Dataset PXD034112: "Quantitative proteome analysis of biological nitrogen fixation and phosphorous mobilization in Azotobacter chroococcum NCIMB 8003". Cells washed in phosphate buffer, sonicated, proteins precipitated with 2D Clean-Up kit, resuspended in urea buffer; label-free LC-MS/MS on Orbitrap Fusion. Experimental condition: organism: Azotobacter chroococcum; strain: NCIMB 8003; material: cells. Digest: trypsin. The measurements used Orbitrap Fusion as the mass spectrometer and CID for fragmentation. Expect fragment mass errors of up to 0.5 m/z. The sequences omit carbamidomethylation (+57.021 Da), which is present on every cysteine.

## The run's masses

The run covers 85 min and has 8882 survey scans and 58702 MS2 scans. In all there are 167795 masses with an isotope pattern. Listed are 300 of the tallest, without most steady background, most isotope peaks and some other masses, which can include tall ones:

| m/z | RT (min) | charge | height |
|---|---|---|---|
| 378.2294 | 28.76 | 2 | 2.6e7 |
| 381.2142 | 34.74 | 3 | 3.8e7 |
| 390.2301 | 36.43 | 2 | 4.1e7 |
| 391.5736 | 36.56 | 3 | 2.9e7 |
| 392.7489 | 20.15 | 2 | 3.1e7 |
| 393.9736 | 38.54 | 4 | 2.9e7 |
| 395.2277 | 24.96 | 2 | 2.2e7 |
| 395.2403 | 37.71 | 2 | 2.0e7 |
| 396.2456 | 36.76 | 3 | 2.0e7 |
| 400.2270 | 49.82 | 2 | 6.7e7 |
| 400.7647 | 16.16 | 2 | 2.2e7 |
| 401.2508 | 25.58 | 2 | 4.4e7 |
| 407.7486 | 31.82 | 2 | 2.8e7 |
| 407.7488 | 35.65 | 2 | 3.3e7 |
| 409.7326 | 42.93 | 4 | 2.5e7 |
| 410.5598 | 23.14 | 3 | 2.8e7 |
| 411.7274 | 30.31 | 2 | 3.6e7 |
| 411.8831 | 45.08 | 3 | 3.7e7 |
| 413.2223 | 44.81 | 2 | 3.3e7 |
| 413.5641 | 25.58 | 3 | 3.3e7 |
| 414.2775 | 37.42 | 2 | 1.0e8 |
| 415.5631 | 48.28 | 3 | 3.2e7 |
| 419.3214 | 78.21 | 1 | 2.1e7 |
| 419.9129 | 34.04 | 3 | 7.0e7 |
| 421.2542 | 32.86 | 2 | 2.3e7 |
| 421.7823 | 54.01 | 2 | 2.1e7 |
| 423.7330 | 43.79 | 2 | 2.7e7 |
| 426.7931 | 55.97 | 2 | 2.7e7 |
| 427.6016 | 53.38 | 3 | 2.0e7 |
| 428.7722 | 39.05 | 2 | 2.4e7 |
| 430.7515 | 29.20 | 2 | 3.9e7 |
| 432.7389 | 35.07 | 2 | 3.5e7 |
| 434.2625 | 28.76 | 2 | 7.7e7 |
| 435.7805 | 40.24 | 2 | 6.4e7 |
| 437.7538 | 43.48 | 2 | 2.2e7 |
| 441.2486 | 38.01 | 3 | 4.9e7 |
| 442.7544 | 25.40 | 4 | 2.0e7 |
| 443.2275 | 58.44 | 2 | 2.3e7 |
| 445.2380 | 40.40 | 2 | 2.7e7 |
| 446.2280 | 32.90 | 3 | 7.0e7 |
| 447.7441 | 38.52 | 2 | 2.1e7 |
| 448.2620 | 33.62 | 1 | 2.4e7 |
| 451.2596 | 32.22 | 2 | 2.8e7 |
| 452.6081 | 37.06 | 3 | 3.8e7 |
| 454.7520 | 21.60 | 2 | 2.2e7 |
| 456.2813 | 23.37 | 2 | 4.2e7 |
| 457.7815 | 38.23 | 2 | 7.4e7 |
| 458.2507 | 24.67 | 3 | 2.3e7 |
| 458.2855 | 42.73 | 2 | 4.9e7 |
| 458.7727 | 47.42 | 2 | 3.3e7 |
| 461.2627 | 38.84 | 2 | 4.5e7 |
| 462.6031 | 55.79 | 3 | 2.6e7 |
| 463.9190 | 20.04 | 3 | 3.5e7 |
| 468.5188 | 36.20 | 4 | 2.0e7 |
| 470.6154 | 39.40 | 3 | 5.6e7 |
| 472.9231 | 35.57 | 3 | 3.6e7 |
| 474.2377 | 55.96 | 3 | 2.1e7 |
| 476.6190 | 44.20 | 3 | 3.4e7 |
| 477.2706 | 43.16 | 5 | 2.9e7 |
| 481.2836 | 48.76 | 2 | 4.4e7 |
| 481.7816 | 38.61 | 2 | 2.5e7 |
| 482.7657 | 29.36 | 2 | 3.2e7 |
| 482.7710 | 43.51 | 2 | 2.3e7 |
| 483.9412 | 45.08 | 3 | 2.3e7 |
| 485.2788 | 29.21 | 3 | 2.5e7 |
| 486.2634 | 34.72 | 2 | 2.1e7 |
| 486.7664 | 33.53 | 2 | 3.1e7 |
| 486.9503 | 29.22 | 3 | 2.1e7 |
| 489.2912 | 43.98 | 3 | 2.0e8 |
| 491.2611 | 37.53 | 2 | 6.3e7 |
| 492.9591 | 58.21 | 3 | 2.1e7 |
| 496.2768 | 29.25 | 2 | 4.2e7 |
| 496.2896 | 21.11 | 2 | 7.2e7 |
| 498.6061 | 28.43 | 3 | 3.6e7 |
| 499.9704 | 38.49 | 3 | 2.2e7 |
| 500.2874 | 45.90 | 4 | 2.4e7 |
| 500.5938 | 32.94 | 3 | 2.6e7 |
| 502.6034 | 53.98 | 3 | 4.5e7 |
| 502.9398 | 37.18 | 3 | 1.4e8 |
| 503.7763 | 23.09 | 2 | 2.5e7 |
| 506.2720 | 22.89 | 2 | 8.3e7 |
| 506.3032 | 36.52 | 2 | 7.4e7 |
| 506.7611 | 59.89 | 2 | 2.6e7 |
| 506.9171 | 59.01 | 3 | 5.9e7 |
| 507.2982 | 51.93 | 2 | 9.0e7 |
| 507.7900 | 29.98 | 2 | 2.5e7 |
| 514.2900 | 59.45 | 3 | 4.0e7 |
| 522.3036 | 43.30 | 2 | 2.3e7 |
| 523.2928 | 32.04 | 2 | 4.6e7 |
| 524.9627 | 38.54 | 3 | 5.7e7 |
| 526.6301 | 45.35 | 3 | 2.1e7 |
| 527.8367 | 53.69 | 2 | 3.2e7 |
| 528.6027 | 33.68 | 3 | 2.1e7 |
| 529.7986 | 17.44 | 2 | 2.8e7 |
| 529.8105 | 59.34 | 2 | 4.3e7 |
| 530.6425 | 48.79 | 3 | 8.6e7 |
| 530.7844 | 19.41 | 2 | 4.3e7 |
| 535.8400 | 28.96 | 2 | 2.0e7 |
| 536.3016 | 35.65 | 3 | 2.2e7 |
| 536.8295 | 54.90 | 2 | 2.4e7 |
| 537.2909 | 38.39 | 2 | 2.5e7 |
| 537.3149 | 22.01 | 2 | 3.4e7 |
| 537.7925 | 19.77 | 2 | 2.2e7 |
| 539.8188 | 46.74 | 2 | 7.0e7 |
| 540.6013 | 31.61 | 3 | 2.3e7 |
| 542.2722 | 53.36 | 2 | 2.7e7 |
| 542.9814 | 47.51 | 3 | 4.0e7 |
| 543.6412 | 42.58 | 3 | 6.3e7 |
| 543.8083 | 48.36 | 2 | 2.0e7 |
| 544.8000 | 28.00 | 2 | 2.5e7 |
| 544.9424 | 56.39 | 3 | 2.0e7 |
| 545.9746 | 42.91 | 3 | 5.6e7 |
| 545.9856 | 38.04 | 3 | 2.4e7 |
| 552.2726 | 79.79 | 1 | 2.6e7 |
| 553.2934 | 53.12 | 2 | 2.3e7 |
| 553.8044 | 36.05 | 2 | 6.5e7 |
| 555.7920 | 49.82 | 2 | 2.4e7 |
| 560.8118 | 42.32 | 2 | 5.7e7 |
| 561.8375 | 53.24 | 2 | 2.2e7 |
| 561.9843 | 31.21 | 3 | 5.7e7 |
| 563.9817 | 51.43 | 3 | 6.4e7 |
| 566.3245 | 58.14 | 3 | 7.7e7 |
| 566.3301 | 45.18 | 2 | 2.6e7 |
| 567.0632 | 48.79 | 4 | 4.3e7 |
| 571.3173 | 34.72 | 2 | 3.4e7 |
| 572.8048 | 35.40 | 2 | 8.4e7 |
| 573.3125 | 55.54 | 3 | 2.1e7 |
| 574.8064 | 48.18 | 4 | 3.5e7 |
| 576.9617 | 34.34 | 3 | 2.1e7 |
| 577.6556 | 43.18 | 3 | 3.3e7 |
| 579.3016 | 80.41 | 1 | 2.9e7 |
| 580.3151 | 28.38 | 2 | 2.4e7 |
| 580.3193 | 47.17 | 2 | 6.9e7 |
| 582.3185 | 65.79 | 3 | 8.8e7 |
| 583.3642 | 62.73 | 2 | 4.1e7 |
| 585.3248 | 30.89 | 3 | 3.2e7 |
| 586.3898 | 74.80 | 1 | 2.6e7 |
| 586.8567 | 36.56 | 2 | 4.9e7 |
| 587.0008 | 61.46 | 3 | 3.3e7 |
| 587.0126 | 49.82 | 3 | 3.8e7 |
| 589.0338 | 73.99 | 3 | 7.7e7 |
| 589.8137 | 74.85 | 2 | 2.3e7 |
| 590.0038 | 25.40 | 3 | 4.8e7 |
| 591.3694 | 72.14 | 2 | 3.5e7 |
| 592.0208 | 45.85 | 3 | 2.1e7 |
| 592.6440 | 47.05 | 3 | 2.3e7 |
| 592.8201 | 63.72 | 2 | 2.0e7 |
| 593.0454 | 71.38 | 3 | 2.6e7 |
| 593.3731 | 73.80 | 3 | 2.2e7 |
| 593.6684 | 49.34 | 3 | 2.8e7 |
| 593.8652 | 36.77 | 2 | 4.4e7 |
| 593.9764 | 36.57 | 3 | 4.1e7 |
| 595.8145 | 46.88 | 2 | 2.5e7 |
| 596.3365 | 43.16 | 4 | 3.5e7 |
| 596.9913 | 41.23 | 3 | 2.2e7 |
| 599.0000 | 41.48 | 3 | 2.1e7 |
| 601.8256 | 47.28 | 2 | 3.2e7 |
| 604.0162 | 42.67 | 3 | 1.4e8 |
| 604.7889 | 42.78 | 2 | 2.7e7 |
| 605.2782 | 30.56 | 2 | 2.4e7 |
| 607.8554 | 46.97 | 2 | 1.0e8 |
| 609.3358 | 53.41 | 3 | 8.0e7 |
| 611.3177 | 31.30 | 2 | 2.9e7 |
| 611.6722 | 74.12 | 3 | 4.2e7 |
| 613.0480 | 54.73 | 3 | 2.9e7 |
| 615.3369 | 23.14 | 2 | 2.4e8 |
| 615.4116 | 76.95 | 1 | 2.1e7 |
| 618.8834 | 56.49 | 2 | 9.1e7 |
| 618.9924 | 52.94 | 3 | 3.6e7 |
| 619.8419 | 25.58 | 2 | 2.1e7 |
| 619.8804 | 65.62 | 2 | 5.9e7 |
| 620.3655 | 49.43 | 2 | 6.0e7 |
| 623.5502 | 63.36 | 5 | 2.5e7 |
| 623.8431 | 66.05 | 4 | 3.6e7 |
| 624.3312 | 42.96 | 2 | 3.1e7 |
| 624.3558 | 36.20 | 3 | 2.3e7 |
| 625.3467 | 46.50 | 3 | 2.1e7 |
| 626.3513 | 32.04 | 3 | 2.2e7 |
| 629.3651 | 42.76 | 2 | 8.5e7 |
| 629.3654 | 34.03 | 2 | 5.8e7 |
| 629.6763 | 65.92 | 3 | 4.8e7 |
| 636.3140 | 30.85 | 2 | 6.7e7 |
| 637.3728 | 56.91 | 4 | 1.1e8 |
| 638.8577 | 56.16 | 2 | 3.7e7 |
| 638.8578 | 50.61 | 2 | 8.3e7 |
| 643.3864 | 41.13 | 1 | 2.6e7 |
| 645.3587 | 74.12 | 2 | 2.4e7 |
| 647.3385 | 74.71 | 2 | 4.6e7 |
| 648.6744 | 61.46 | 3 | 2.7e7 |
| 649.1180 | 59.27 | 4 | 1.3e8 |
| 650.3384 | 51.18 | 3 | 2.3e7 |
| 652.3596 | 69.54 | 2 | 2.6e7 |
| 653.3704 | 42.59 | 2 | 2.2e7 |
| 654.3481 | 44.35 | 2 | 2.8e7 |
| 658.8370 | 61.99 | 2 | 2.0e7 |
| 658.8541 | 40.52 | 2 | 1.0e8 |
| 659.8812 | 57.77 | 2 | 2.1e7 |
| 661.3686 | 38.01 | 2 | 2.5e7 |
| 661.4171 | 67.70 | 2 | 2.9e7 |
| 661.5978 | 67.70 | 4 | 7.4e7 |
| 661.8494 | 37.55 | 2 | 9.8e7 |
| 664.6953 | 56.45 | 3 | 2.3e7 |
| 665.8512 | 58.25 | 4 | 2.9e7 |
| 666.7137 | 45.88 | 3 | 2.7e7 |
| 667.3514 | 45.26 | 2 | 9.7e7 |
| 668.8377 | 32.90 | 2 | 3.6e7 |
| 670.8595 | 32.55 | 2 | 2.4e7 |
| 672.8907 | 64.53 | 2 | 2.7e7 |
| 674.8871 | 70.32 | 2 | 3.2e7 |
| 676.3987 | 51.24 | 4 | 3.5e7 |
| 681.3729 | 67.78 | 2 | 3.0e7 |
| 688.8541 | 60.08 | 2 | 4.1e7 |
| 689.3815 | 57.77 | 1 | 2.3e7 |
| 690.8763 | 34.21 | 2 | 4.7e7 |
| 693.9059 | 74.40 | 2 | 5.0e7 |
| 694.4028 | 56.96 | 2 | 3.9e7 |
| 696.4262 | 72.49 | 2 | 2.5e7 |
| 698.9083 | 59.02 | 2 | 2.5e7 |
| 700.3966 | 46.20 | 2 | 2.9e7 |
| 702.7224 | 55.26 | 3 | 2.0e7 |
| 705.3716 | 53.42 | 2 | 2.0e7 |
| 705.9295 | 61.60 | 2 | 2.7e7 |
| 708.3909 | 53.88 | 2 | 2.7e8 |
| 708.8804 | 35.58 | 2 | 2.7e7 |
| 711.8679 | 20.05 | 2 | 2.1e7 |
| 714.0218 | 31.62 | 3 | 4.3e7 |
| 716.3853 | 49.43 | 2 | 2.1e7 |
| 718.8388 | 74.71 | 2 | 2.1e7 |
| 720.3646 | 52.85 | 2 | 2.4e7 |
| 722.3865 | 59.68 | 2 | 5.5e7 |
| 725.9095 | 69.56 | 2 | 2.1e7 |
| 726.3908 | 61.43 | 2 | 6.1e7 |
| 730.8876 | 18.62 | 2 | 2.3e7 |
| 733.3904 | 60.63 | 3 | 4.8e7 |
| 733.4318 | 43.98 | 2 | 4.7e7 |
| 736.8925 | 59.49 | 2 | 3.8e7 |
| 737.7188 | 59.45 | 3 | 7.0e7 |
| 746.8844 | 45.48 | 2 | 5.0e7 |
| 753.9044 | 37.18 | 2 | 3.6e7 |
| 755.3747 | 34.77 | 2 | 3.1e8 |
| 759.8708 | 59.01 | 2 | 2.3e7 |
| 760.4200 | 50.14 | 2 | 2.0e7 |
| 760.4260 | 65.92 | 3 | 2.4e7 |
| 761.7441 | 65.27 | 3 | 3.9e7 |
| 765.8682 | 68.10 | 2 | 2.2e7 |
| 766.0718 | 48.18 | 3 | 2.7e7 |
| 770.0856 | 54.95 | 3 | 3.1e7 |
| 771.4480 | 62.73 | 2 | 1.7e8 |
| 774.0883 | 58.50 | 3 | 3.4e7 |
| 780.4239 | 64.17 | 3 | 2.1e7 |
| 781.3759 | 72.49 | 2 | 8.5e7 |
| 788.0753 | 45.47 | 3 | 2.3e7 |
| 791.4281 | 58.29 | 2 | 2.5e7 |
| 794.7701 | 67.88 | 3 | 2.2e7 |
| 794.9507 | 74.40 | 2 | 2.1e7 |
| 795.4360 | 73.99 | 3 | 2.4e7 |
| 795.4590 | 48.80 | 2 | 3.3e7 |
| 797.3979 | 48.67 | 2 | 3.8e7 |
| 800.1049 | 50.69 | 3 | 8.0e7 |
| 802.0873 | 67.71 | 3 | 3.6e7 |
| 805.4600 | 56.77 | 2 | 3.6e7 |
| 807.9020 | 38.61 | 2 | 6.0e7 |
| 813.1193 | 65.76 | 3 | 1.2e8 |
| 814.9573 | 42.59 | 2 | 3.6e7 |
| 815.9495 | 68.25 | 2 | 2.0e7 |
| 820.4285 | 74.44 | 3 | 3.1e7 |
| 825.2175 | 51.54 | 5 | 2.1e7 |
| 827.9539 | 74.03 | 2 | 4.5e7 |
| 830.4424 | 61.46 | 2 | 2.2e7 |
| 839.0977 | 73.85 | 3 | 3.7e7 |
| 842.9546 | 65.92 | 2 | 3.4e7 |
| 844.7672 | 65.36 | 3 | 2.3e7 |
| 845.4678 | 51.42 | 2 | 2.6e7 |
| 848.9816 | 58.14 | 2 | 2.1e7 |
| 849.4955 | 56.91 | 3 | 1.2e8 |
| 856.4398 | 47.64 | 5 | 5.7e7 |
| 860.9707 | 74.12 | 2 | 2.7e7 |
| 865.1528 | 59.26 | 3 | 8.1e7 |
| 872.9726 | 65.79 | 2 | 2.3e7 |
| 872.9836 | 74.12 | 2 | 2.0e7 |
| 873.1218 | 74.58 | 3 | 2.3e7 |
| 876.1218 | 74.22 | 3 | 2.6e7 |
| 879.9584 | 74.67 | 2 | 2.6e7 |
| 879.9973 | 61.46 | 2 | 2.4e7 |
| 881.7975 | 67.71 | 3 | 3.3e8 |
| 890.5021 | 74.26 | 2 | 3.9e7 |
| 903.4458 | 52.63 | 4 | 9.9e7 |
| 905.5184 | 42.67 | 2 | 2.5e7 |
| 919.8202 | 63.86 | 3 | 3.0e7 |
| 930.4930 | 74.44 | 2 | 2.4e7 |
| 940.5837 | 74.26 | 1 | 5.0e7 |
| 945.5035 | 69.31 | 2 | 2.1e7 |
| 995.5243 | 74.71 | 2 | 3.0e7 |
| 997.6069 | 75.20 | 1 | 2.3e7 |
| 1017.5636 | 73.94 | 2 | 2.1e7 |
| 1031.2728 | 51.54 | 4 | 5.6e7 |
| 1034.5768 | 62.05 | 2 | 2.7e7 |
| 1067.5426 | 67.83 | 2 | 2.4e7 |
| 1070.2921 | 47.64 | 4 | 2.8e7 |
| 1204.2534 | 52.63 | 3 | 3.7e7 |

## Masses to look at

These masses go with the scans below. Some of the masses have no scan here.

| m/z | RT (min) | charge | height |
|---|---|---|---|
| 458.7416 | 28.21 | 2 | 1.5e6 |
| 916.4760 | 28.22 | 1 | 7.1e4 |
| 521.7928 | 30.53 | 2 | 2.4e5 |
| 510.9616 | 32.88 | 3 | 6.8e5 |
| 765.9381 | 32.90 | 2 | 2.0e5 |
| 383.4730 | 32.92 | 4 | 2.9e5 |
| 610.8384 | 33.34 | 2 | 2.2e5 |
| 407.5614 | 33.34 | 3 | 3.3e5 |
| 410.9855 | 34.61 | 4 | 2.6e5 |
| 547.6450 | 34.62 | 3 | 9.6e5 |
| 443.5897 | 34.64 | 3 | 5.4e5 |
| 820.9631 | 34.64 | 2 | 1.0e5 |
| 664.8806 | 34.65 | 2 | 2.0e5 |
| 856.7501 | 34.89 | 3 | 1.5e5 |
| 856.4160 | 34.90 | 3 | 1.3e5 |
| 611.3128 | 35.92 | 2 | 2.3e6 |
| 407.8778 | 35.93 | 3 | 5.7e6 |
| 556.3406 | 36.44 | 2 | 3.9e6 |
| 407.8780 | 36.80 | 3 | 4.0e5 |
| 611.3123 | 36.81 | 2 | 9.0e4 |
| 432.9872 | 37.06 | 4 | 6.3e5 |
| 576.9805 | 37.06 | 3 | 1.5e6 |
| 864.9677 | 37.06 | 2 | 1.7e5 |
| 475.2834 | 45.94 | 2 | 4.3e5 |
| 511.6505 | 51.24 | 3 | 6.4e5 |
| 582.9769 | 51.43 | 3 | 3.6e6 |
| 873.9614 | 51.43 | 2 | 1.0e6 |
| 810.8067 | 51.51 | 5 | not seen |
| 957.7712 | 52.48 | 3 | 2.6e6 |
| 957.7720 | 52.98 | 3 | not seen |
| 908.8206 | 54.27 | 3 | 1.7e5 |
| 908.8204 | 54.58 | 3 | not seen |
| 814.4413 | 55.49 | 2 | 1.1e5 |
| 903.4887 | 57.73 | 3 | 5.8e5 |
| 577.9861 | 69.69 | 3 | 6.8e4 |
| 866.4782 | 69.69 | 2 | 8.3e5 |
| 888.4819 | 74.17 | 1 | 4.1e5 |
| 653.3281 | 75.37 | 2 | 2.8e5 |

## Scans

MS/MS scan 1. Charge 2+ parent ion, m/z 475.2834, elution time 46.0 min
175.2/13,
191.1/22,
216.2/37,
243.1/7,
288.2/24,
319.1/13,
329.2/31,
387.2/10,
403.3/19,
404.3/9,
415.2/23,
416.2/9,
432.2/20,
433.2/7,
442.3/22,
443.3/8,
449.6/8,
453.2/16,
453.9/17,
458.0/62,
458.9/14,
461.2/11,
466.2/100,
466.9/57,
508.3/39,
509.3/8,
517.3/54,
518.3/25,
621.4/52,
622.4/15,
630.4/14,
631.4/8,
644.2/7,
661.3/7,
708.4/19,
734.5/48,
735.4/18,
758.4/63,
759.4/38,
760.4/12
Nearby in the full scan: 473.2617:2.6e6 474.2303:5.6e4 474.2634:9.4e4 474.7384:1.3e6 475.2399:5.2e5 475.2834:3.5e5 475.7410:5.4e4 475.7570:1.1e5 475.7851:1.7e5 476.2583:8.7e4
Matched peaks: 175.2 (y1 +R), 288.2 (y2 +I), 508.3 (y4 +GY), 621.4 (y5 +I), 734.5 (y6 +I), 216.2 (b2 +SQ), 329.2 (b3 +I), 442.3 (b4 +I), 644.2 (b6-H2O), 758.4 (b7-NH3), 466.2 (parent-H2O++), 443.3 (b4 isotope), 509.3 (y4 isotope), 622.4 (y5 isotope), 735.4 (y6 isotope), 759.4 (b7-NH3 isotope)
Plausible peptides:
1. SQIIGYIR | 95%

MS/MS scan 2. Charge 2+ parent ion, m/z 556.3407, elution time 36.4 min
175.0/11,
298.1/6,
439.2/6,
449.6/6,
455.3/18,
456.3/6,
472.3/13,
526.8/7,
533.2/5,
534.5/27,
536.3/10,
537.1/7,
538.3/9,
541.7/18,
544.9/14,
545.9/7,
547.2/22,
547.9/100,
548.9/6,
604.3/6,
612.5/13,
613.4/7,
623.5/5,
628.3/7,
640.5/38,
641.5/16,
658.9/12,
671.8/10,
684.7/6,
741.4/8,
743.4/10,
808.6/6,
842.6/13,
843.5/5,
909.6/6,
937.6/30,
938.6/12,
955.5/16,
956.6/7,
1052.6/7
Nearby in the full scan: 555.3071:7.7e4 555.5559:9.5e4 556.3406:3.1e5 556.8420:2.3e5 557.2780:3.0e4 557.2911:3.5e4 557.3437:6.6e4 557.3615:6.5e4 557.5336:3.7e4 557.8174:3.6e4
Matched peaks: 175.0 (y1 +R), 472.3 (y4 +PAE), 628.3 (y6 +GV), 741.4 (y7 +I), 842.6 (y8 +T), 955.5 (y9 +L), 640.5 (b6), 808.6 (b8 +PA), 937.6 (b9 +E), 455.3 (y4-NH3), 623.5 (b6-NH3), 612.5 (a6), 909.6 (a9), 547.2 (parent-H2O++), 641.5 (b6 isotope), 843.5 (y8 isotope), 938.6 (b9 isotope), 956.6 (y9 isotope)
Plausible peptides:
1. RLTIGVPAER | 99%

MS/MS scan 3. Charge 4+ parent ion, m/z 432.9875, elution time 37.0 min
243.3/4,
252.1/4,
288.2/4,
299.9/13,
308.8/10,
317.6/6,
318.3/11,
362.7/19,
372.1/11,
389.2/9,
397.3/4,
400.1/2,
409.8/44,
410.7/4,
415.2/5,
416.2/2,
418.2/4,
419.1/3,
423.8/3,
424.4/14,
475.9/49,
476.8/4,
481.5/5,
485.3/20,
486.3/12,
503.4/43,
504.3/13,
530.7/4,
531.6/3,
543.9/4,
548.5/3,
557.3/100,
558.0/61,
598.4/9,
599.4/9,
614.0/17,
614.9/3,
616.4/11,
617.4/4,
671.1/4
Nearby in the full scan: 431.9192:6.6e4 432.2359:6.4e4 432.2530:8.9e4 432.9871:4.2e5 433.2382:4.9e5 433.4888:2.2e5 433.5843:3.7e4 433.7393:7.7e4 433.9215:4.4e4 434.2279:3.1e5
Matched peaks: 288.2 (y2 +LR), 389.2 (y3 +T), 503.4 (y4 +N), 616.4 (y5 +L), 308.8 (y5++), 475.9 (b9++), 557.3 (b10++ +Y), 614.0 (b11++ +L), 409.8 (b11+++), 671.1 (b12++ +N), 485.3 (y4-H2O), 598.4 (y5-H2O), 372.1 (b10+++ or y3-NH3), 504.3 (y4 isotope), 617.4 (y5 isotope)
Plausible peptides:
1. SKGHSLQDPYLNTLR | 99%

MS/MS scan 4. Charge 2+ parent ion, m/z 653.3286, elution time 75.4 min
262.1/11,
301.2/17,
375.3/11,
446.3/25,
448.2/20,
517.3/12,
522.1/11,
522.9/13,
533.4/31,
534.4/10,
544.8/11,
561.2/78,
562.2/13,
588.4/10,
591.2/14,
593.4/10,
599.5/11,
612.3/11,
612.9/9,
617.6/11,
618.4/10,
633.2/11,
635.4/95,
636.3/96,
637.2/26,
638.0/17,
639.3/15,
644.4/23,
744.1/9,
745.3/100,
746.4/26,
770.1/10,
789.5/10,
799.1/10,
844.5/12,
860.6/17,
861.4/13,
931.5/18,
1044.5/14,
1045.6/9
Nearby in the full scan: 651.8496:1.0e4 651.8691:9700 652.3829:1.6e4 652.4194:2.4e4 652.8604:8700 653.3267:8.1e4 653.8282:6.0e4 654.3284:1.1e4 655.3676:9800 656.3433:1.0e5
Matched peaks: 262.1 (y2 +QD), 375.3 (y3 +I), 446.3 (y4 +A), 517.3 (y5 +A), 745.3 (y7 +PM), 448.2 (b3 +FWN), 561.2 (b4 +I), 789.5 (b6 +PM), 860.6 (b7 +A), 931.5 (b8 +A), 1044.5 (b9 +I), 533.4 (a4), 644.4 (parent-H2O++), 562.2 (b4 isotope), 746.4 (y7 isotope), 1045.6 (b9 isotope)
Plausible peptides:
1. FWNIPMAAIQD | 99%

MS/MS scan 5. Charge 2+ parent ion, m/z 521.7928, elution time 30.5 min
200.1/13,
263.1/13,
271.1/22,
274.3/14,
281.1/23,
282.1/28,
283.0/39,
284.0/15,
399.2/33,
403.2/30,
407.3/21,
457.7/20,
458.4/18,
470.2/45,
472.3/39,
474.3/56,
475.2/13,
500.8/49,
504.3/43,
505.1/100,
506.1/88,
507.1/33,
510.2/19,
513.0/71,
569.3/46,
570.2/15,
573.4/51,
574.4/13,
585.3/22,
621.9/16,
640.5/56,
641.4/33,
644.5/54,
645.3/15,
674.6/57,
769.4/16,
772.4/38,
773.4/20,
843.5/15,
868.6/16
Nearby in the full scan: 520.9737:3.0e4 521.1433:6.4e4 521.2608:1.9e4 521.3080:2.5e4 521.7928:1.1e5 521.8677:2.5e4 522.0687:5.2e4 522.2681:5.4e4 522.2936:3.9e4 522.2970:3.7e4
Matched peaks: 274.3 (y2 +VR), 403.2 (y3 +E), 474.3 (y4 +A), 573.4 (y5 +V), 644.5 (y6 +A), 772.4 (y8 +GA), 843.5 (y9 +A), 457.7 (y10++ +A), 200.1 (b3 +GAA), 271.1 (b4 +A), 399.2 (b6 +GA), 470.2 (b7 +A), 569.3 (b8 +V), 769.4 (b10 +AE), 513.0 (parent-H2O++), 475.2 (y4 isotope), 570.2 (b8 isotope), 574.4 (y5 isotope), 645.3 (y6 isotope), 773.4 (y8 isotope)
Plausible peptides:
1. GAAAGAAVAEVR | 99%

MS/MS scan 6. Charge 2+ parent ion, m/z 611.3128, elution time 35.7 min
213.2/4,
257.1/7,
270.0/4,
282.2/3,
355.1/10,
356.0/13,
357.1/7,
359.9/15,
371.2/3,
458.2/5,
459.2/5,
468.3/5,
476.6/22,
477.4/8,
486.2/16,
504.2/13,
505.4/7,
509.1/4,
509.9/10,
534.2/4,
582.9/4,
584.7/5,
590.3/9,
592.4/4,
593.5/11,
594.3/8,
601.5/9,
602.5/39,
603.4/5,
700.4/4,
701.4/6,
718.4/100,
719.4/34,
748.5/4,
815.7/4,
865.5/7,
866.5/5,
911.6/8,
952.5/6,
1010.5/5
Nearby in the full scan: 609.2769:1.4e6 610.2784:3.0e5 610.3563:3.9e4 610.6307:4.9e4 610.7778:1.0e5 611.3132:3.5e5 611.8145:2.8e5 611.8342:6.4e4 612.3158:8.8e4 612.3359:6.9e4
Matched peaks: 718.4 (y6), 359.9 (y6++), 865.5 (y7 +F), 952.5 (y8 +S), 476.6 (y8++), 534.2 (y9++ +D), 582.9 (y10++ +P), 270.0 (b3 +GPD), 504.2 (b5 +SF), 748.5 (b7 +PF), 700.4 (y6-H2O), 701.4 (y6-NH3), 486.2 (b5-H2O), 602.5 (parent-H2O++), 719.4 (y6 isotope), 866.5 (y7 isotope)
Plausible peptides:
1. GPDSFPFNGRK | 99%

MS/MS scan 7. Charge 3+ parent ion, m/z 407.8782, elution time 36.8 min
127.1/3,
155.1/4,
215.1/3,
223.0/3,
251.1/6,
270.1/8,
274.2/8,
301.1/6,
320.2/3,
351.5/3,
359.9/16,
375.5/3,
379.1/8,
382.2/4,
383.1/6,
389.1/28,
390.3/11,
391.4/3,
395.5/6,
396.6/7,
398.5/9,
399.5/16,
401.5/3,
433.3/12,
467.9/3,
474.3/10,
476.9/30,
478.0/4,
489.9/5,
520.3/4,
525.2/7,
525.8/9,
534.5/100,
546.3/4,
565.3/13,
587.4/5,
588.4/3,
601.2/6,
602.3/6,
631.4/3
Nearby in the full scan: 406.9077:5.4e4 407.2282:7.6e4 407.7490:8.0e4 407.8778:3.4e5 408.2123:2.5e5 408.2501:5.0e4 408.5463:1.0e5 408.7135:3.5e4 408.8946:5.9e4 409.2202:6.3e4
The same neutral mass as scan 6, at another charge. Shared peaks include scan 6's b3, y6++, y8++ and y9++.
Matched peaks: 474.3 (y4), 359.9 (y6++ +PF), 433.3 (y7++ +F), 476.9 (y8++ +S), 534.5 (y9++ +D), 389.1 (y10+++ +P), 155.1 (b2 +GP), 270.1 (b3 +D), 601.2 (b6 +SFP), 127.1 (a2)
Plausible peptides:
1. GPDSFPFNGRK | 95%

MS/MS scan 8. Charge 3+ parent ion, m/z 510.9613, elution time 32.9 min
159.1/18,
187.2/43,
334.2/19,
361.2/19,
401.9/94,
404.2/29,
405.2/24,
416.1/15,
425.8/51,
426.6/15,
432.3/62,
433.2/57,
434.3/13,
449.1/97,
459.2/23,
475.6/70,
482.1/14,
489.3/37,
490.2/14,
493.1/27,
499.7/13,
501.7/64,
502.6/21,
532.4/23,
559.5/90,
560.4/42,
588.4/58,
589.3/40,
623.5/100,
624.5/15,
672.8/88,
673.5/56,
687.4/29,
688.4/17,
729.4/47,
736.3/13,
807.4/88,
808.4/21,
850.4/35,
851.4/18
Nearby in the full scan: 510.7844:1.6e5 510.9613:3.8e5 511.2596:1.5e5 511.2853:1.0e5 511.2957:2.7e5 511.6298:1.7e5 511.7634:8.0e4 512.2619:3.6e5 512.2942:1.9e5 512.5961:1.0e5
Matched peaks: 361.2 (y3 +SVR), 432.3 (y4 +A), 401.9 (y7++ +LEK), 459.2 (y8++ +D), 559.5 (y10++ +AE), 623.5 (y11++ +K), 416.1 (y11+++), 672.8 (y12++ +V), 449.1 (y12+++), 482.1 (y13+++ +V), 187.2 (b2 +SV), 729.4 (b7), 159.1 (a2)
Plausible peptides:
1. SVVKAEDLEKASVR | 99%

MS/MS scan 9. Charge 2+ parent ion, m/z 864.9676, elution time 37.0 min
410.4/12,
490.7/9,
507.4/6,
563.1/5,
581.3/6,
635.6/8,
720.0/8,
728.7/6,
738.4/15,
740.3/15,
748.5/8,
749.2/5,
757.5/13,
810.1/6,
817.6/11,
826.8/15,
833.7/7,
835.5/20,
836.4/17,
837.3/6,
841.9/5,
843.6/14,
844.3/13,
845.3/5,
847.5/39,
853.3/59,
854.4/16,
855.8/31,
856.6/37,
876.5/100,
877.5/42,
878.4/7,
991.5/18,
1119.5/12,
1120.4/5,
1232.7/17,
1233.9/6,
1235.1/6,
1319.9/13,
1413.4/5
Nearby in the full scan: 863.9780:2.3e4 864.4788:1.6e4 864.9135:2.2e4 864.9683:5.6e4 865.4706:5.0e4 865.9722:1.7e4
Matched peaks: 876.5 (y7), 991.5 (y8 +D), 1119.5 (y9 +Q), 1232.7 (y10 +L), 728.7 (y12++ +HS), 757.5 (y13++ +G), 410.4 (b4), 738.4 (b7 +SLQ), 853.3 (b8 +D), 720.0 (y12-H2O++), 748.5 (y13-H2O++), 835.5 (b8-H2O), 855.8 (parent-H2O++), 854.4 (b8 isotope), 877.5 (y7 isotope), 1120.4 (y9 isotope)
Plausible peptides:
1. SKGHSLQDPYLNTLR | 99%

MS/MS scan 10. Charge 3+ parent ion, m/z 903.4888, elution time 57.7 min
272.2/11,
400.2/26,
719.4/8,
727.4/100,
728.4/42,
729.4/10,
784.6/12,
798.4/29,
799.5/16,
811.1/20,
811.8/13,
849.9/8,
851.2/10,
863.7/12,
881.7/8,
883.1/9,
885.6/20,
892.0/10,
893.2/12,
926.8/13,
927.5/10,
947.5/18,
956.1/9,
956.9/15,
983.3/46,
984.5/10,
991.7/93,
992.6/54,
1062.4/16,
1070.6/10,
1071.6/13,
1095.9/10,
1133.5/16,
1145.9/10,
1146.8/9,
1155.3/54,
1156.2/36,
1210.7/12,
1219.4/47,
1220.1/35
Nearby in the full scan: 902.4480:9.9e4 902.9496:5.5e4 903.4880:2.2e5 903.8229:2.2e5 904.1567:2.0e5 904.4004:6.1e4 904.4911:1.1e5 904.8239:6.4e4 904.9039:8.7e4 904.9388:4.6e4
Matched peaks: 272.2 (y2 +PR), 727.4 (y6), 798.4 (y7 +A), 983.3 (y9 +GQ), 1070.6 (y10 +S), 956.9 (y19++), 1210.7 (b11), 784.6 (b16++), 863.7 (b18++ +AS), 892.0 (b19++ +G), 956.1 (b20++ +Q), 991.7 (b21++ +A), 1219.4 (b25++), 811.1 (b17-H2O++), 883.1 (b19-H2O++), 400.2 (y3 or b4), 1155.3 (y23++ or b24++), 728.4 (y6 isotope), 799.5 (y7 isotope)
Plausible peptides:
1. SQLALIGLREEGAAGTASGQAPMVQPR | 90%

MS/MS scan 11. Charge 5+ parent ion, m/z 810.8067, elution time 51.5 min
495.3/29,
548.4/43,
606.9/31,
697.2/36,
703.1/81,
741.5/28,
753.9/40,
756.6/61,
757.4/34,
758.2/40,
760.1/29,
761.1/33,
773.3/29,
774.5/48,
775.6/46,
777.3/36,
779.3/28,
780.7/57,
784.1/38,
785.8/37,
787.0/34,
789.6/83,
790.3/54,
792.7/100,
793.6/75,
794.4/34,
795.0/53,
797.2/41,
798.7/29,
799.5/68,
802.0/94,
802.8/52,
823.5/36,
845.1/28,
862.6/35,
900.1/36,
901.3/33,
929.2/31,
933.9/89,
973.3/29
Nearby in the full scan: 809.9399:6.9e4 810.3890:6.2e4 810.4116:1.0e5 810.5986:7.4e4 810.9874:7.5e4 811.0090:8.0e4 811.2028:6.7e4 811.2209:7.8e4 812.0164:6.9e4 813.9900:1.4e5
Matched peaks: -
Plausible peptides: unassigned

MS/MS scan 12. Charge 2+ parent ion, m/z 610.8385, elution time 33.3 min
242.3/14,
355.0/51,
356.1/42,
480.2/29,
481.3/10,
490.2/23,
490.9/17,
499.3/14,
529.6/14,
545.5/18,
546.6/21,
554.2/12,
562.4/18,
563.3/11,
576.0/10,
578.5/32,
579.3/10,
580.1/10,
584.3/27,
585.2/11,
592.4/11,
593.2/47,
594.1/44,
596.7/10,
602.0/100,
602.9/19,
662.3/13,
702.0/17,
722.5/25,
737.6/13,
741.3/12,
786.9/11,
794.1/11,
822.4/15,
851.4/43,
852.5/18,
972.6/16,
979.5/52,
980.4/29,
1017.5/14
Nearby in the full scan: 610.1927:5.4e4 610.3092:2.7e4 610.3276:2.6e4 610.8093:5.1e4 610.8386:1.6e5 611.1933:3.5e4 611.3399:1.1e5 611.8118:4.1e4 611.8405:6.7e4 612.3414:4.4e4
Matched peaks: 480.2 (y4), 722.5 (y6 +LE), 851.4 (y7 +E), 979.5 (y8 +K), 490.2 (y8++), 554.2 (y9++ +Q), 242.3 (b2 +LQ), 499.3 (b4 +KE), 741.3 (b6 +LE), 1017.5 (b8 +FE), 602.0 (parent-H2O++), 852.5 (y7 isotope), 980.4 (y8 isotope)
Plausible peptides:
1. LQKELEFEGK | 98%

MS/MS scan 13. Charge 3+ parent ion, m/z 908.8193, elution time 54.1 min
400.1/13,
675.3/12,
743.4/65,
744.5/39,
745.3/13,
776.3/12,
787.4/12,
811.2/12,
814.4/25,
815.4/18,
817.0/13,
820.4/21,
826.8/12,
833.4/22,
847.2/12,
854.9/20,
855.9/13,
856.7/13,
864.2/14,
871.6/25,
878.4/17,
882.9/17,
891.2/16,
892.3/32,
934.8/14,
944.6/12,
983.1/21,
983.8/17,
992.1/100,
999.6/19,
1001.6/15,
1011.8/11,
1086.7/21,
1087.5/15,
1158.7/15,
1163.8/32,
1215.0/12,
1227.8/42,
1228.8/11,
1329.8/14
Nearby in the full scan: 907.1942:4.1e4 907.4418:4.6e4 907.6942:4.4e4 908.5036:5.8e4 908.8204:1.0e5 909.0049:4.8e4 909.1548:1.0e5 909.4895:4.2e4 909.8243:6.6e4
Relative to scan 10, this peptide measures about 15.99 Da heavier. Shared peaks include that scan's b19++. Moved by the same mass: that scan's y6 to 743.4, y7 to 814.4, y9 to 999.6, y10 to 1086.7.
Matched peaks: 743.4 (y6), 814.4 (y7 +A), 999.6 (y9 +GQ), 1086.7 (y10 +S), 892.3 (b19++), 811.2 (b17-H2O++), 400.1 (y3 or b4), 744.5 (y6 isotope), 1087.5 (y10 isotope)
Plausible peptides:
1. SQLALIGLREEGAAGTASGQAPM(ox)VQPR | 60%
2. another sequence or form | 40%

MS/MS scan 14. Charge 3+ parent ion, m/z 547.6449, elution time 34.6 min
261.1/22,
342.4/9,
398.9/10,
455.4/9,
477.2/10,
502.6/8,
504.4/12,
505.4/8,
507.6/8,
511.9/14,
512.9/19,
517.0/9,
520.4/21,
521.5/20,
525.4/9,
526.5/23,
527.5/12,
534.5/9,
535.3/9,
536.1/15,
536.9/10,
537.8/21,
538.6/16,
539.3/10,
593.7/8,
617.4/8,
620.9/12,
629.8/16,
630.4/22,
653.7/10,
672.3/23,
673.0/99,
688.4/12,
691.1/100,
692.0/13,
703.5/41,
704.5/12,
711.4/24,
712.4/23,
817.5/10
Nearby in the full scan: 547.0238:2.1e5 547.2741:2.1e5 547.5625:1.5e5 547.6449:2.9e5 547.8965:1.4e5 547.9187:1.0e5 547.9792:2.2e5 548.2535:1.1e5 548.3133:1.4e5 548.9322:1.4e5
Matched peaks: 261.1 (y2 +NK), 504.4 (y4 +KD), 617.4 (y5 +I), 688.4 (y6 +A), 817.5 (y7 +E), 711.4 (b7), 512.9 (b10++ +IEA), 691.1 (b13++ +IKD)
Plausible peptides:
1. SERGPIAIEAIKDNK | 99%

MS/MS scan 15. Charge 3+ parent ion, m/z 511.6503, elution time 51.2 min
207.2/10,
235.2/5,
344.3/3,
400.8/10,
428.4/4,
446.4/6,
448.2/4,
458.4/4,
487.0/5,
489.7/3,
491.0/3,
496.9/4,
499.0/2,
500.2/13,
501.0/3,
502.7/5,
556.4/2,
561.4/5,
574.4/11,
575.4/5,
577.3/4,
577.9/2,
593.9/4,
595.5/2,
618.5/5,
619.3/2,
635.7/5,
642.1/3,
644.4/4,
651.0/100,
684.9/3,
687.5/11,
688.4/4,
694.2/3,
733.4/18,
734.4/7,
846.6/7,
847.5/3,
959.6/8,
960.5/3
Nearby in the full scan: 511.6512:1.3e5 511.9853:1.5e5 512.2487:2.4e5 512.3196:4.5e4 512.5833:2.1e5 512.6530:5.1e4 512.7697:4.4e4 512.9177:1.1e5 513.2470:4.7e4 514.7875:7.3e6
Matched peaks: 446.4 (y4), 574.4 (y5 +K), 687.5 (y6 +I), 344.3 (y6++), 400.8 (y7++ +I), 458.4 (y8++ +D), 487.0 (y9++ +G), 448.2 (b4), 561.4 (b5 +I), 733.4 (b7 +GD), 846.6 (b8 +I), 959.6 (b9 +I), 593.9 (b11++ +KV), 644.4 (b12++ +T), 428.4 (y4-H2O), 556.4 (y5-H2O), 575.4 (y5 isotope), 688.4 (y6 isotope), 734.4 (b7 isotope), 847.5 (b8 isotope), 960.5 (b9 isotope)
Plausible peptides:
1. RYAGIGDIIKVTVK | 99%

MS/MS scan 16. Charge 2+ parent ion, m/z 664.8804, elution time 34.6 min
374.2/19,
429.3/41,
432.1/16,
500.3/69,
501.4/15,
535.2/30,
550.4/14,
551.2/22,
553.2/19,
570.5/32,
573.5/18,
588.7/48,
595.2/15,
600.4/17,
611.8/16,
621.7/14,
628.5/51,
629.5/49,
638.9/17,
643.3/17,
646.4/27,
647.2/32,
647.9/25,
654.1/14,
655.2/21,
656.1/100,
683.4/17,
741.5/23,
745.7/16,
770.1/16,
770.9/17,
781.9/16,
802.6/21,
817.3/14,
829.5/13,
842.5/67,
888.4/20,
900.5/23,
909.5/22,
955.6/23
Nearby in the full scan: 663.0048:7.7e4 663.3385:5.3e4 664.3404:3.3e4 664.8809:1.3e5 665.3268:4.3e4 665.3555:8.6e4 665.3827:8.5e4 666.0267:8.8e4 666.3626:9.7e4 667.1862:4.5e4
Matched peaks: 429.3 (y4), 500.3 (y5 +A), 628.5 (y6 +K), 741.5 (y7 +I), 842.5 (y8 +T), 955.6 (y9 +L), 374.2 (b4), 829.5 (b8), 900.5 (b9 +A), 683.4 (b7-H2O), 656.1 (parent-H2O++), 501.4 (y5 isotope)
Plausible peptides:
1. MGGQLTIKAPNAK | 99%

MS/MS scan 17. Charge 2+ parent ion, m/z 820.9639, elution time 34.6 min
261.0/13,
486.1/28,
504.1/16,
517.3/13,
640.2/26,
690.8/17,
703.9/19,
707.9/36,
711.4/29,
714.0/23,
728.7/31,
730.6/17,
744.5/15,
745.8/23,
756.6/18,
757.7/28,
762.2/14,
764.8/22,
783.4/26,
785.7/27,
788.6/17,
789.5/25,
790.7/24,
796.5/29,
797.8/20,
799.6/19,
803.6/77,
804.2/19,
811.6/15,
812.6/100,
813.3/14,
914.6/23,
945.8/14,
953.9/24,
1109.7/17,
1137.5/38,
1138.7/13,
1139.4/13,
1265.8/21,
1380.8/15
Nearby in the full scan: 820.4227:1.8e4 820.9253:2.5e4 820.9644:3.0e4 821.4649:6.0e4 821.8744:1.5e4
Matched peaks: 261.0 (y2 +NK), 640.2 (b6), 711.4 (b7 +A), 1137.5 (b11), 1265.8 (b12 +K), 1380.8 (b13 +D), 796.5 (a8), 1109.7 (a11), 504.1 (y4 or b10-H2O++), 1138.7 (b11 isotope)
Plausible peptides:
1. SERGPIAIEAIKDNK | 90%

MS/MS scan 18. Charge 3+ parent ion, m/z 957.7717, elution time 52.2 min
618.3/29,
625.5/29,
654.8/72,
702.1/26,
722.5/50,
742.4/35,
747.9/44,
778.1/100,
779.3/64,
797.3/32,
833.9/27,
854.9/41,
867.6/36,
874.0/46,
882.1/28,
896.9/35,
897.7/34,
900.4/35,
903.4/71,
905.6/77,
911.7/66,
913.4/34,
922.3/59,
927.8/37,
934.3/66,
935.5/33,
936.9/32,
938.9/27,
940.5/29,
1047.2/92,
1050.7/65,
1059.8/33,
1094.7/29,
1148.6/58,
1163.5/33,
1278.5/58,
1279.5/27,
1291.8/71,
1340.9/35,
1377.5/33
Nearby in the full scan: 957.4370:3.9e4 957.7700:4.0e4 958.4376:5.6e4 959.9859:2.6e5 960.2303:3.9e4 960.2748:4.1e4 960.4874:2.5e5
Matched peaks: 618.3 (y5), 778.1 (y6 +C), 934.3 (y8 +GV), 1163.5 (y10 +ND), 1278.5 (y11 +D), 1377.5 (y12 +V), 1148.6 (b11), 747.9 (b14++ +CAD), 797.3 (b15++ +V), 854.9 (b16++ +D), 1291.8 (b24++), 911.7 (y16++ or b17++), 779.3 (y6 isotope), 935.5 (y8 isotope), 1279.5 (y11 isotope)
Plausible peptides:
1. QQPVAEPVAEVCADVDNDGVCDNVDR | 85%
2. KEPAPEPVAEVCADVDNDGVCDNVDR as its M+1 isotope | 5%
Another sequence also explains some of the peaks.

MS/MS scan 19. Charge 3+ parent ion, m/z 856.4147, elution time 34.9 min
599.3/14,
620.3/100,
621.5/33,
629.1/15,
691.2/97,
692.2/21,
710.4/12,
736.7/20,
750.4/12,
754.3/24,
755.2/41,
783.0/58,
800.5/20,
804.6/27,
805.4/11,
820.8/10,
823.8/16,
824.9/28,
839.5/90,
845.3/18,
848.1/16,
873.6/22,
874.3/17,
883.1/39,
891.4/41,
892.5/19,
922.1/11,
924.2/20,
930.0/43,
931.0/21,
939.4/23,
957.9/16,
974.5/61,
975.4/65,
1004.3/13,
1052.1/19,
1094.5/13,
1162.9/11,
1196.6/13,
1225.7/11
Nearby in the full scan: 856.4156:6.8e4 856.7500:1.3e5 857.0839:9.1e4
Matched peaks: 620.3 (y7), 691.2 (y8 +A), 804.6 (y9 +I), 891.4 (y10 +S), 1004.3 (y11 +L), 1094.5 (y22++), 1162.9 (y23++ +H), 974.5 (b18++), 930.0 (b17-H2O++), 939.4 (b17++ or a8), 621.5 (y7 isotope), 692.2 (y8 isotope), 805.4 (y9 isotope), 892.5 (y10 isotope)
Plausible peptides:
1. IEHSTERNSSDSYGLSIAGANSGSK | 90%

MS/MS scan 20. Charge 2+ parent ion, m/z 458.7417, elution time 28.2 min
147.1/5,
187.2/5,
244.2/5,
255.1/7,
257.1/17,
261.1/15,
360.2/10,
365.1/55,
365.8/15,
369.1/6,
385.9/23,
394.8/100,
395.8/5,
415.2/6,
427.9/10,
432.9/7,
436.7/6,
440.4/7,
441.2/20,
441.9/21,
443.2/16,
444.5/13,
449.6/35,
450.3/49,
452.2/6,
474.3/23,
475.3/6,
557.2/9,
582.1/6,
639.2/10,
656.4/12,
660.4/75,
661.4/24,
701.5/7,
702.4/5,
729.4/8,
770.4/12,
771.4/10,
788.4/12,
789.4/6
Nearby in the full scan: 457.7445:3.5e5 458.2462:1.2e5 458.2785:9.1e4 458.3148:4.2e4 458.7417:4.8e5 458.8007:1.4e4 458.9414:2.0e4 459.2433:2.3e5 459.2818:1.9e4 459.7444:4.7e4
Matched peaks: 147.1 (y1 +K), 261.1 (y2 +N), 360.2 (y3 +V), 474.3 (y4 +N), 660.4 (y5 +W), 788.4 (y6 +Q), 394.8 (y6++), 257.1 (b3 +GAQ), 443.2 (b4 +W), 557.2 (b5 +N), 656.4 (b6 +V), 770.4 (b7 +N), 244.2 (y2-NH3), 639.2 (b6-NH3), 415.2 (a4), 449.6 (parent-H2O++), 475.3 (y4 isotope), 661.4 (y5 isotope), 789.4 (y6 isotope)
Plausible peptides:
1. GAQWNVNK | 95%

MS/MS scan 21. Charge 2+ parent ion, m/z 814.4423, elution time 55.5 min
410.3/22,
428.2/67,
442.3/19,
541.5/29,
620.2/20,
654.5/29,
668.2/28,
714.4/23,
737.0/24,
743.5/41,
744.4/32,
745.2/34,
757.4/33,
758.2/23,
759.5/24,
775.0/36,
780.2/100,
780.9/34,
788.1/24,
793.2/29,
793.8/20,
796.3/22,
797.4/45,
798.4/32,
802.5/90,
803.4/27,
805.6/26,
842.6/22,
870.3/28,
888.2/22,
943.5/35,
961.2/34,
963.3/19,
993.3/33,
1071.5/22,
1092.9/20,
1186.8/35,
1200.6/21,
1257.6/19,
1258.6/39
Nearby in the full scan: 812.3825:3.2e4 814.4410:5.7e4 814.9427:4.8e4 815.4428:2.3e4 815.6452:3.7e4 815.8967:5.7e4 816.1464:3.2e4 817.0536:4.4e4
Matched peaks: 428.2 (y4), 541.5 (y5 +L), 743.5 (y7 +DS), 842.6 (y8 +V), 943.5 (y9 +T), 1071.5 (y10 +Q), 1186.8 (y11 +D), 1257.6 (y12 +A), 714.4 (y14++ +GL), 442.3 (b5), 1200.6 (b12), 410.3 (y4-H2O), 668.2 (b7-NH3), 805.6 (parent-H2O++)
Plausible peptides:
1. LSGLADQTVDSLPSPK | 99%

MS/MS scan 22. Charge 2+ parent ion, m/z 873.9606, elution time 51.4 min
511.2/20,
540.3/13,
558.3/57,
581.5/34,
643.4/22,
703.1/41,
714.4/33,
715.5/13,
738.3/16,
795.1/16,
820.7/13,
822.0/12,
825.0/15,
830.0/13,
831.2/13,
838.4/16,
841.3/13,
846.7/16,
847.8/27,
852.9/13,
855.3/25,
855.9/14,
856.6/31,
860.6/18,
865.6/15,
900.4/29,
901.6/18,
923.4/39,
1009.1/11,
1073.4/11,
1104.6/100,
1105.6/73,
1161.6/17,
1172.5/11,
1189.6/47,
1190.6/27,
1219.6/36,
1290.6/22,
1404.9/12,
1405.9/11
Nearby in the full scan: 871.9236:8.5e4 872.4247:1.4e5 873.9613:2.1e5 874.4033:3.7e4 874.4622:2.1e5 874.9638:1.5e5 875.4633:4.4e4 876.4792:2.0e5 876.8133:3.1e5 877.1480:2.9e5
Matched peaks: 558.3 (y6), 714.4 (y7 +R), 900.4 (y8 +W), 1104.6 (y10 +GF), 1219.6 (y11 +D), 1290.6 (y12 +A), 703.1 (y13++ +N), 738.3 (y14++ +A), 795.1 (y15++ +L), 838.4 (y16++ +S), 643.4 (b7), 1189.6 (b11), 540.3 (y6-H2O), 511.2 (b6-NH3), 1161.6 (a11), 715.5 (y7 isotope), 901.6 (y8 isotope), 1105.6 (y10 isotope), 1190.6 (b11 isotope)
Plausible peptides:
1. ASLANADGFWRPGSAVK | 99%

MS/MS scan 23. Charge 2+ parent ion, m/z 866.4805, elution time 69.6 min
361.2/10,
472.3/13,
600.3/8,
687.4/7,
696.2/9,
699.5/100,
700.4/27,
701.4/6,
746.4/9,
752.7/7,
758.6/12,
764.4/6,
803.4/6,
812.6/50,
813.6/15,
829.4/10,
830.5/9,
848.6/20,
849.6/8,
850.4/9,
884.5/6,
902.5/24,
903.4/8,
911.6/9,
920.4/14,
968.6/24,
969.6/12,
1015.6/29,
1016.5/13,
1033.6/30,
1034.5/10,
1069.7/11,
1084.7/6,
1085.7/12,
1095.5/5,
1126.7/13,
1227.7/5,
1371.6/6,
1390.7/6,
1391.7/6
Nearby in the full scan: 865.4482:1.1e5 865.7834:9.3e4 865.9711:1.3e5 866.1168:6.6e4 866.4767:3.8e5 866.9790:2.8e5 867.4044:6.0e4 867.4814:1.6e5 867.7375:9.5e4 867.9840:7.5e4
Matched peaks: 361.2 (y3 +SVR), 699.5 (y6 +PQI), 812.6 (y7 +L), 911.6 (y8 +V), 968.6 (y9 +G), 1069.7 (y10 +T), 1126.7 (y11 +G), 1227.7 (y12 +T), 764.4 (b7), 920.4 (b9 +GV), 1033.6 (b10 +L), 1371.6 (b13 +PQI), 746.4 (b7-H2O), 803.4 (b8-H2O), 902.5 (b9-H2O), 1015.6 (b10-H2O), 700.4 (y6 isotope), 813.6 (y7 isotope), 903.4 (b9-H2O isotope), 969.6 (y9 isotope), 1016.5 (b10-H2O isotope), 1034.5 (b10 isotope)
Plausible peptides:
1. IFDETGTGVLPQISVR | 99%

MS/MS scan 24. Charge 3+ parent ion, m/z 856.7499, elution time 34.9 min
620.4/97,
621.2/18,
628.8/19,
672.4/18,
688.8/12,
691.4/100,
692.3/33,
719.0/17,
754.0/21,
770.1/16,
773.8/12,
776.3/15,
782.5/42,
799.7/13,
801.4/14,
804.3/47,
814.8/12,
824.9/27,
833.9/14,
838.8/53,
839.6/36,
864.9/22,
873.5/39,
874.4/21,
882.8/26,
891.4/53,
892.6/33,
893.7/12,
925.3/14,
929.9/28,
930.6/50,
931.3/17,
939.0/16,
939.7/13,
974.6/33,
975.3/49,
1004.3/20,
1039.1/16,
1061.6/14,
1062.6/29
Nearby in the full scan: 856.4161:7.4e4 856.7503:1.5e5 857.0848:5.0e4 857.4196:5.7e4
Matched peaks: 620.4 (y7), 691.4 (y8 +A), 804.3 (y9 +I), 891.4 (y10 +S), 1061.6 (y12 +GL), 628.8 (b11++), 672.4 (b12++ +S), 754.0 (b13++ +Y), 782.5 (b14++ +G), 838.8 (b15++ +L), 939.0 (b17++ +SI), 974.6 (b18++ +A), 621.2 (y7 isotope), 692.3 (y8 isotope), 892.6 (y10 isotope)
Plausible peptides:
1. IEHSTERNSSDSYGLSIAGANSGSK as its M+1 isotope | 90%

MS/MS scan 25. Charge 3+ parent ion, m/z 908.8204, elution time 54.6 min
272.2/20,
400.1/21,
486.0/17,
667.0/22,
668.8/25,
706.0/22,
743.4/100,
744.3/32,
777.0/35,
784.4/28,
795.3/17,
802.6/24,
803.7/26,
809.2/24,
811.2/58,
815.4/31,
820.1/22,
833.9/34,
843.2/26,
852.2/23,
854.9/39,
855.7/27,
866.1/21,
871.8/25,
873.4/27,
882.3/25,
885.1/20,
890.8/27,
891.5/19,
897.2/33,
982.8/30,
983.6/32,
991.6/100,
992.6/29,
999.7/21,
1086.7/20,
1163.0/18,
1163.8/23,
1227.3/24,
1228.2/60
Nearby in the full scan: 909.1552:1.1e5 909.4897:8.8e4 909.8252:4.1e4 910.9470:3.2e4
Compared with scan 10, the neutral mass is about 15.99 Da heavier. The peaks in common include that scan's b16++, b21++ and y2. Shifted by that mass, divided by the ion's charge: scan 10's b25++ to 1227.3, y6 to 743.4, y9 to 999.7, y10 to 1086.7.
Matched peaks: 272.2 (y2 +PR), 743.4 (y6), 999.7 (y9 +GQA), 1086.7 (y10 +S), 784.4 (b16++), 820.1 (b17++ +A), 991.6 (b21++), 1227.3 (b25++), 811.2 (b17-H2O++), 400.1 (y3 or b4), 1163.0 (y23++ or b24++), 744.3 (y6 isotope)
Plausible peptides:
1. SQLALIGLREEGAAGTASGQAPM(ox)VQPR | 90%

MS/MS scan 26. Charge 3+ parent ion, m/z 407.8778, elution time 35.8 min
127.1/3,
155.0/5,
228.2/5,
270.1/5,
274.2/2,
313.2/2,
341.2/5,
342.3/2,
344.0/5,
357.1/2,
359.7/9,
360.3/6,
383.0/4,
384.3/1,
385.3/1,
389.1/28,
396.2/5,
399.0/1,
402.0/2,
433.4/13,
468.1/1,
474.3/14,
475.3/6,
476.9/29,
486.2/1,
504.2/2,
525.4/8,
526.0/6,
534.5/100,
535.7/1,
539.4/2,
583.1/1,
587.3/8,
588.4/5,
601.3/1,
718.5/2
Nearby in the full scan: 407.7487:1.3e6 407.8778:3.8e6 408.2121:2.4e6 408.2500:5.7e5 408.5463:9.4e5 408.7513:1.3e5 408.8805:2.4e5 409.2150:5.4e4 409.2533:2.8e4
Same neutral mass as scan 6, at another charge and at about the same time. The peaks in common include that scan's b3, b5, y6, y6++, y8++ and y9++.
Matched peaks: 360.3 (y3 +GRK), 474.3 (y4 +N), 718.5 (y6 +PF), 359.7 (y6++), 433.4 (y7++ +F), 476.9 (y8++ +S), 534.5 (y9++ +D), 389.1 (y10+++ +P), 155.0 (b2 +GP), 270.1 (b3 +D), 357.1 (b4 +S), 504.2 (b5 +F), 525.4 (y9-H2O++), 127.1 (a2), 475.3 (y4 isotope)
Plausible peptides:
1. GPDSFPFNGRK | 99%

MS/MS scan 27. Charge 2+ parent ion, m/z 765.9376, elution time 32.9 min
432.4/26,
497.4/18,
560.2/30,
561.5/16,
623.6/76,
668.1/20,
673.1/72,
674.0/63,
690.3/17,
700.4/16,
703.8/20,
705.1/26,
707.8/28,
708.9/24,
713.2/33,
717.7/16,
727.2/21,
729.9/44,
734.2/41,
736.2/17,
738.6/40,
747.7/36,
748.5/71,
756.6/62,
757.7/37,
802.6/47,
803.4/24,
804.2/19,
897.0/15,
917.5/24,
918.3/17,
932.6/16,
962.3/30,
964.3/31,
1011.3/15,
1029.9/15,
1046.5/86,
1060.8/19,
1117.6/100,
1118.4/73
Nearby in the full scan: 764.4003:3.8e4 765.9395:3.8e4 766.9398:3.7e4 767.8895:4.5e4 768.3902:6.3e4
Same neutral mass as scan 8, in a different charge state and at about the same time. Recurring here: that scan's y4, y11++ and y12++.
Matched peaks: 432.4 (y4), 560.2 (y5 +K), 802.6 (y7 +LE), 917.5 (y8 +D), 1046.5 (y9 +E), 1117.6 (y10 +A), 623.6 (y11++ +K), 673.1 (y12++ +V), 756.6 (parent-H2O++), 918.3 (y8 isotope), 1118.4 (y10 isotope)
Plausible peptides:
1. SVVKAEDLEKASVR | 99%

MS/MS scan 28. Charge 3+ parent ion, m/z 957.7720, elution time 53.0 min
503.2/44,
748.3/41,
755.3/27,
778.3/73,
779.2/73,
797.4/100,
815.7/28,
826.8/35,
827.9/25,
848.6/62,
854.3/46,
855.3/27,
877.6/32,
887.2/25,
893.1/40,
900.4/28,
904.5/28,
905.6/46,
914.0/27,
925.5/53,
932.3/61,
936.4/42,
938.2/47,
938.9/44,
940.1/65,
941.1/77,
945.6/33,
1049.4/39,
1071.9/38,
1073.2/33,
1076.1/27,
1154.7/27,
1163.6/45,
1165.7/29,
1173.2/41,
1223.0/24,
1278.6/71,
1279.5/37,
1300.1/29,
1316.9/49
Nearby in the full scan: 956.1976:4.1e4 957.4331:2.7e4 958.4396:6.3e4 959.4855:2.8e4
Matched peaks: 503.2 (y4), 778.3 (y6 +CD), 877.6 (y7 +V), 1049.4 (y9 +DG), 1163.6 (y10 +N), 1278.6 (y11 +D), 1223.0 (y22++), 848.6 (b8), 854.3 (b16++), 1165.7 (y21-H2O++), 1279.5 (y11 isotope)
Plausible peptides:
1. KEPAPEPVAEVCADVDNDGVCDNVDR as its M+1 isotope | 85%
2. another sequence or form | 15%

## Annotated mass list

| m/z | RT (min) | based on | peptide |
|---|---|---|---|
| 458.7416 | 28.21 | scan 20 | GAQWNVNK |
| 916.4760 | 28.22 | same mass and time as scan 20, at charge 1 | GAQWNVNK |
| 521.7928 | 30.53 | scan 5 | GAAAGAAVAEVR |
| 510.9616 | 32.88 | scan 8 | SVVKAEDLEKASVR |
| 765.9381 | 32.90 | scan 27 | SVVKAEDLEKASVR |
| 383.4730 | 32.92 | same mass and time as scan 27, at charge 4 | SVVKAEDLEKASVR |
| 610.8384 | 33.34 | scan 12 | LQKELEFEGK |
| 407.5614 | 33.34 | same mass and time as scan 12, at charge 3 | LQKELEFEGK |
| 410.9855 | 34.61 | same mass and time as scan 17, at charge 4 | SERGPIAIEAIKDNK |
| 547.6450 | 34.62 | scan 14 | SERGPIAIEAIKDNK |
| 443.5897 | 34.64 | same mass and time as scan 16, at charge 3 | MGGQLTIKAPNAK |
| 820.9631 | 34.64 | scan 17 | SERGPIAIEAIKDNK |
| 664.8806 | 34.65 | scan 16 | MGGQLTIKAPNAK |
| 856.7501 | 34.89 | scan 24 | IEHSTERNSSDSYGLSIAGANSGSK as its M+1 isotope |
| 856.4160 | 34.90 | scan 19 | IEHSTERNSSDSYGLSIAGANSGSK |
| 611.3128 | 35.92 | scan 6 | GPDSFPFNGRK |
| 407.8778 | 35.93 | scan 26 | GPDSFPFNGRK |
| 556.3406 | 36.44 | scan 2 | RLTIGVPAER |
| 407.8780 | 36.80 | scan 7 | GPDSFPFNGRK |
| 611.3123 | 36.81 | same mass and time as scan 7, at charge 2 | GPDSFPFNGRK |
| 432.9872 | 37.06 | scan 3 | SKGHSLQDPYLNTLR |
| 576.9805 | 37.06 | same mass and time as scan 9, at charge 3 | SKGHSLQDPYLNTLR |
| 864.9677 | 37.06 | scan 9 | SKGHSLQDPYLNTLR |
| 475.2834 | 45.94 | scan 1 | SQIIGYIR |
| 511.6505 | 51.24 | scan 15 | RYAGIGDIIKVTVK |
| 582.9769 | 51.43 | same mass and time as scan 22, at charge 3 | ASLANADGFWRPGSAVK |
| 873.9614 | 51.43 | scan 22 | ASLANADGFWRPGSAVK |
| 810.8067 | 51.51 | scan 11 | unlabelled |
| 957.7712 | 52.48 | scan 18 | QQPVAEPVAEVCADVDNDGVCDNVDR |
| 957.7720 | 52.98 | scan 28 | KEPAPEPVAEVCADVDNDGVCDNVDR as its M+1 isotope |
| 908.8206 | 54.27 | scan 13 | SQLALIGLREEGAAGTASGQAPM(ox)VQPR (uncertain) |
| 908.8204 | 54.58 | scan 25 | SQLALIGLREEGAAGTASGQAPM(ox)VQPR |
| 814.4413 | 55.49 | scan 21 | LSGLADQTVDSLPSPK |
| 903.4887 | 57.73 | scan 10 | SQLALIGLREEGAAGTASGQAPMVQPR |
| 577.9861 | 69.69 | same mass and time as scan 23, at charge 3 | IFDETGTGVLPQISVR |
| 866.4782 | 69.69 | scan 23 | IFDETGTGVLPQISVR |
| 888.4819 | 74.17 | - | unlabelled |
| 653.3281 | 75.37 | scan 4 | FWNIPMAAIQD |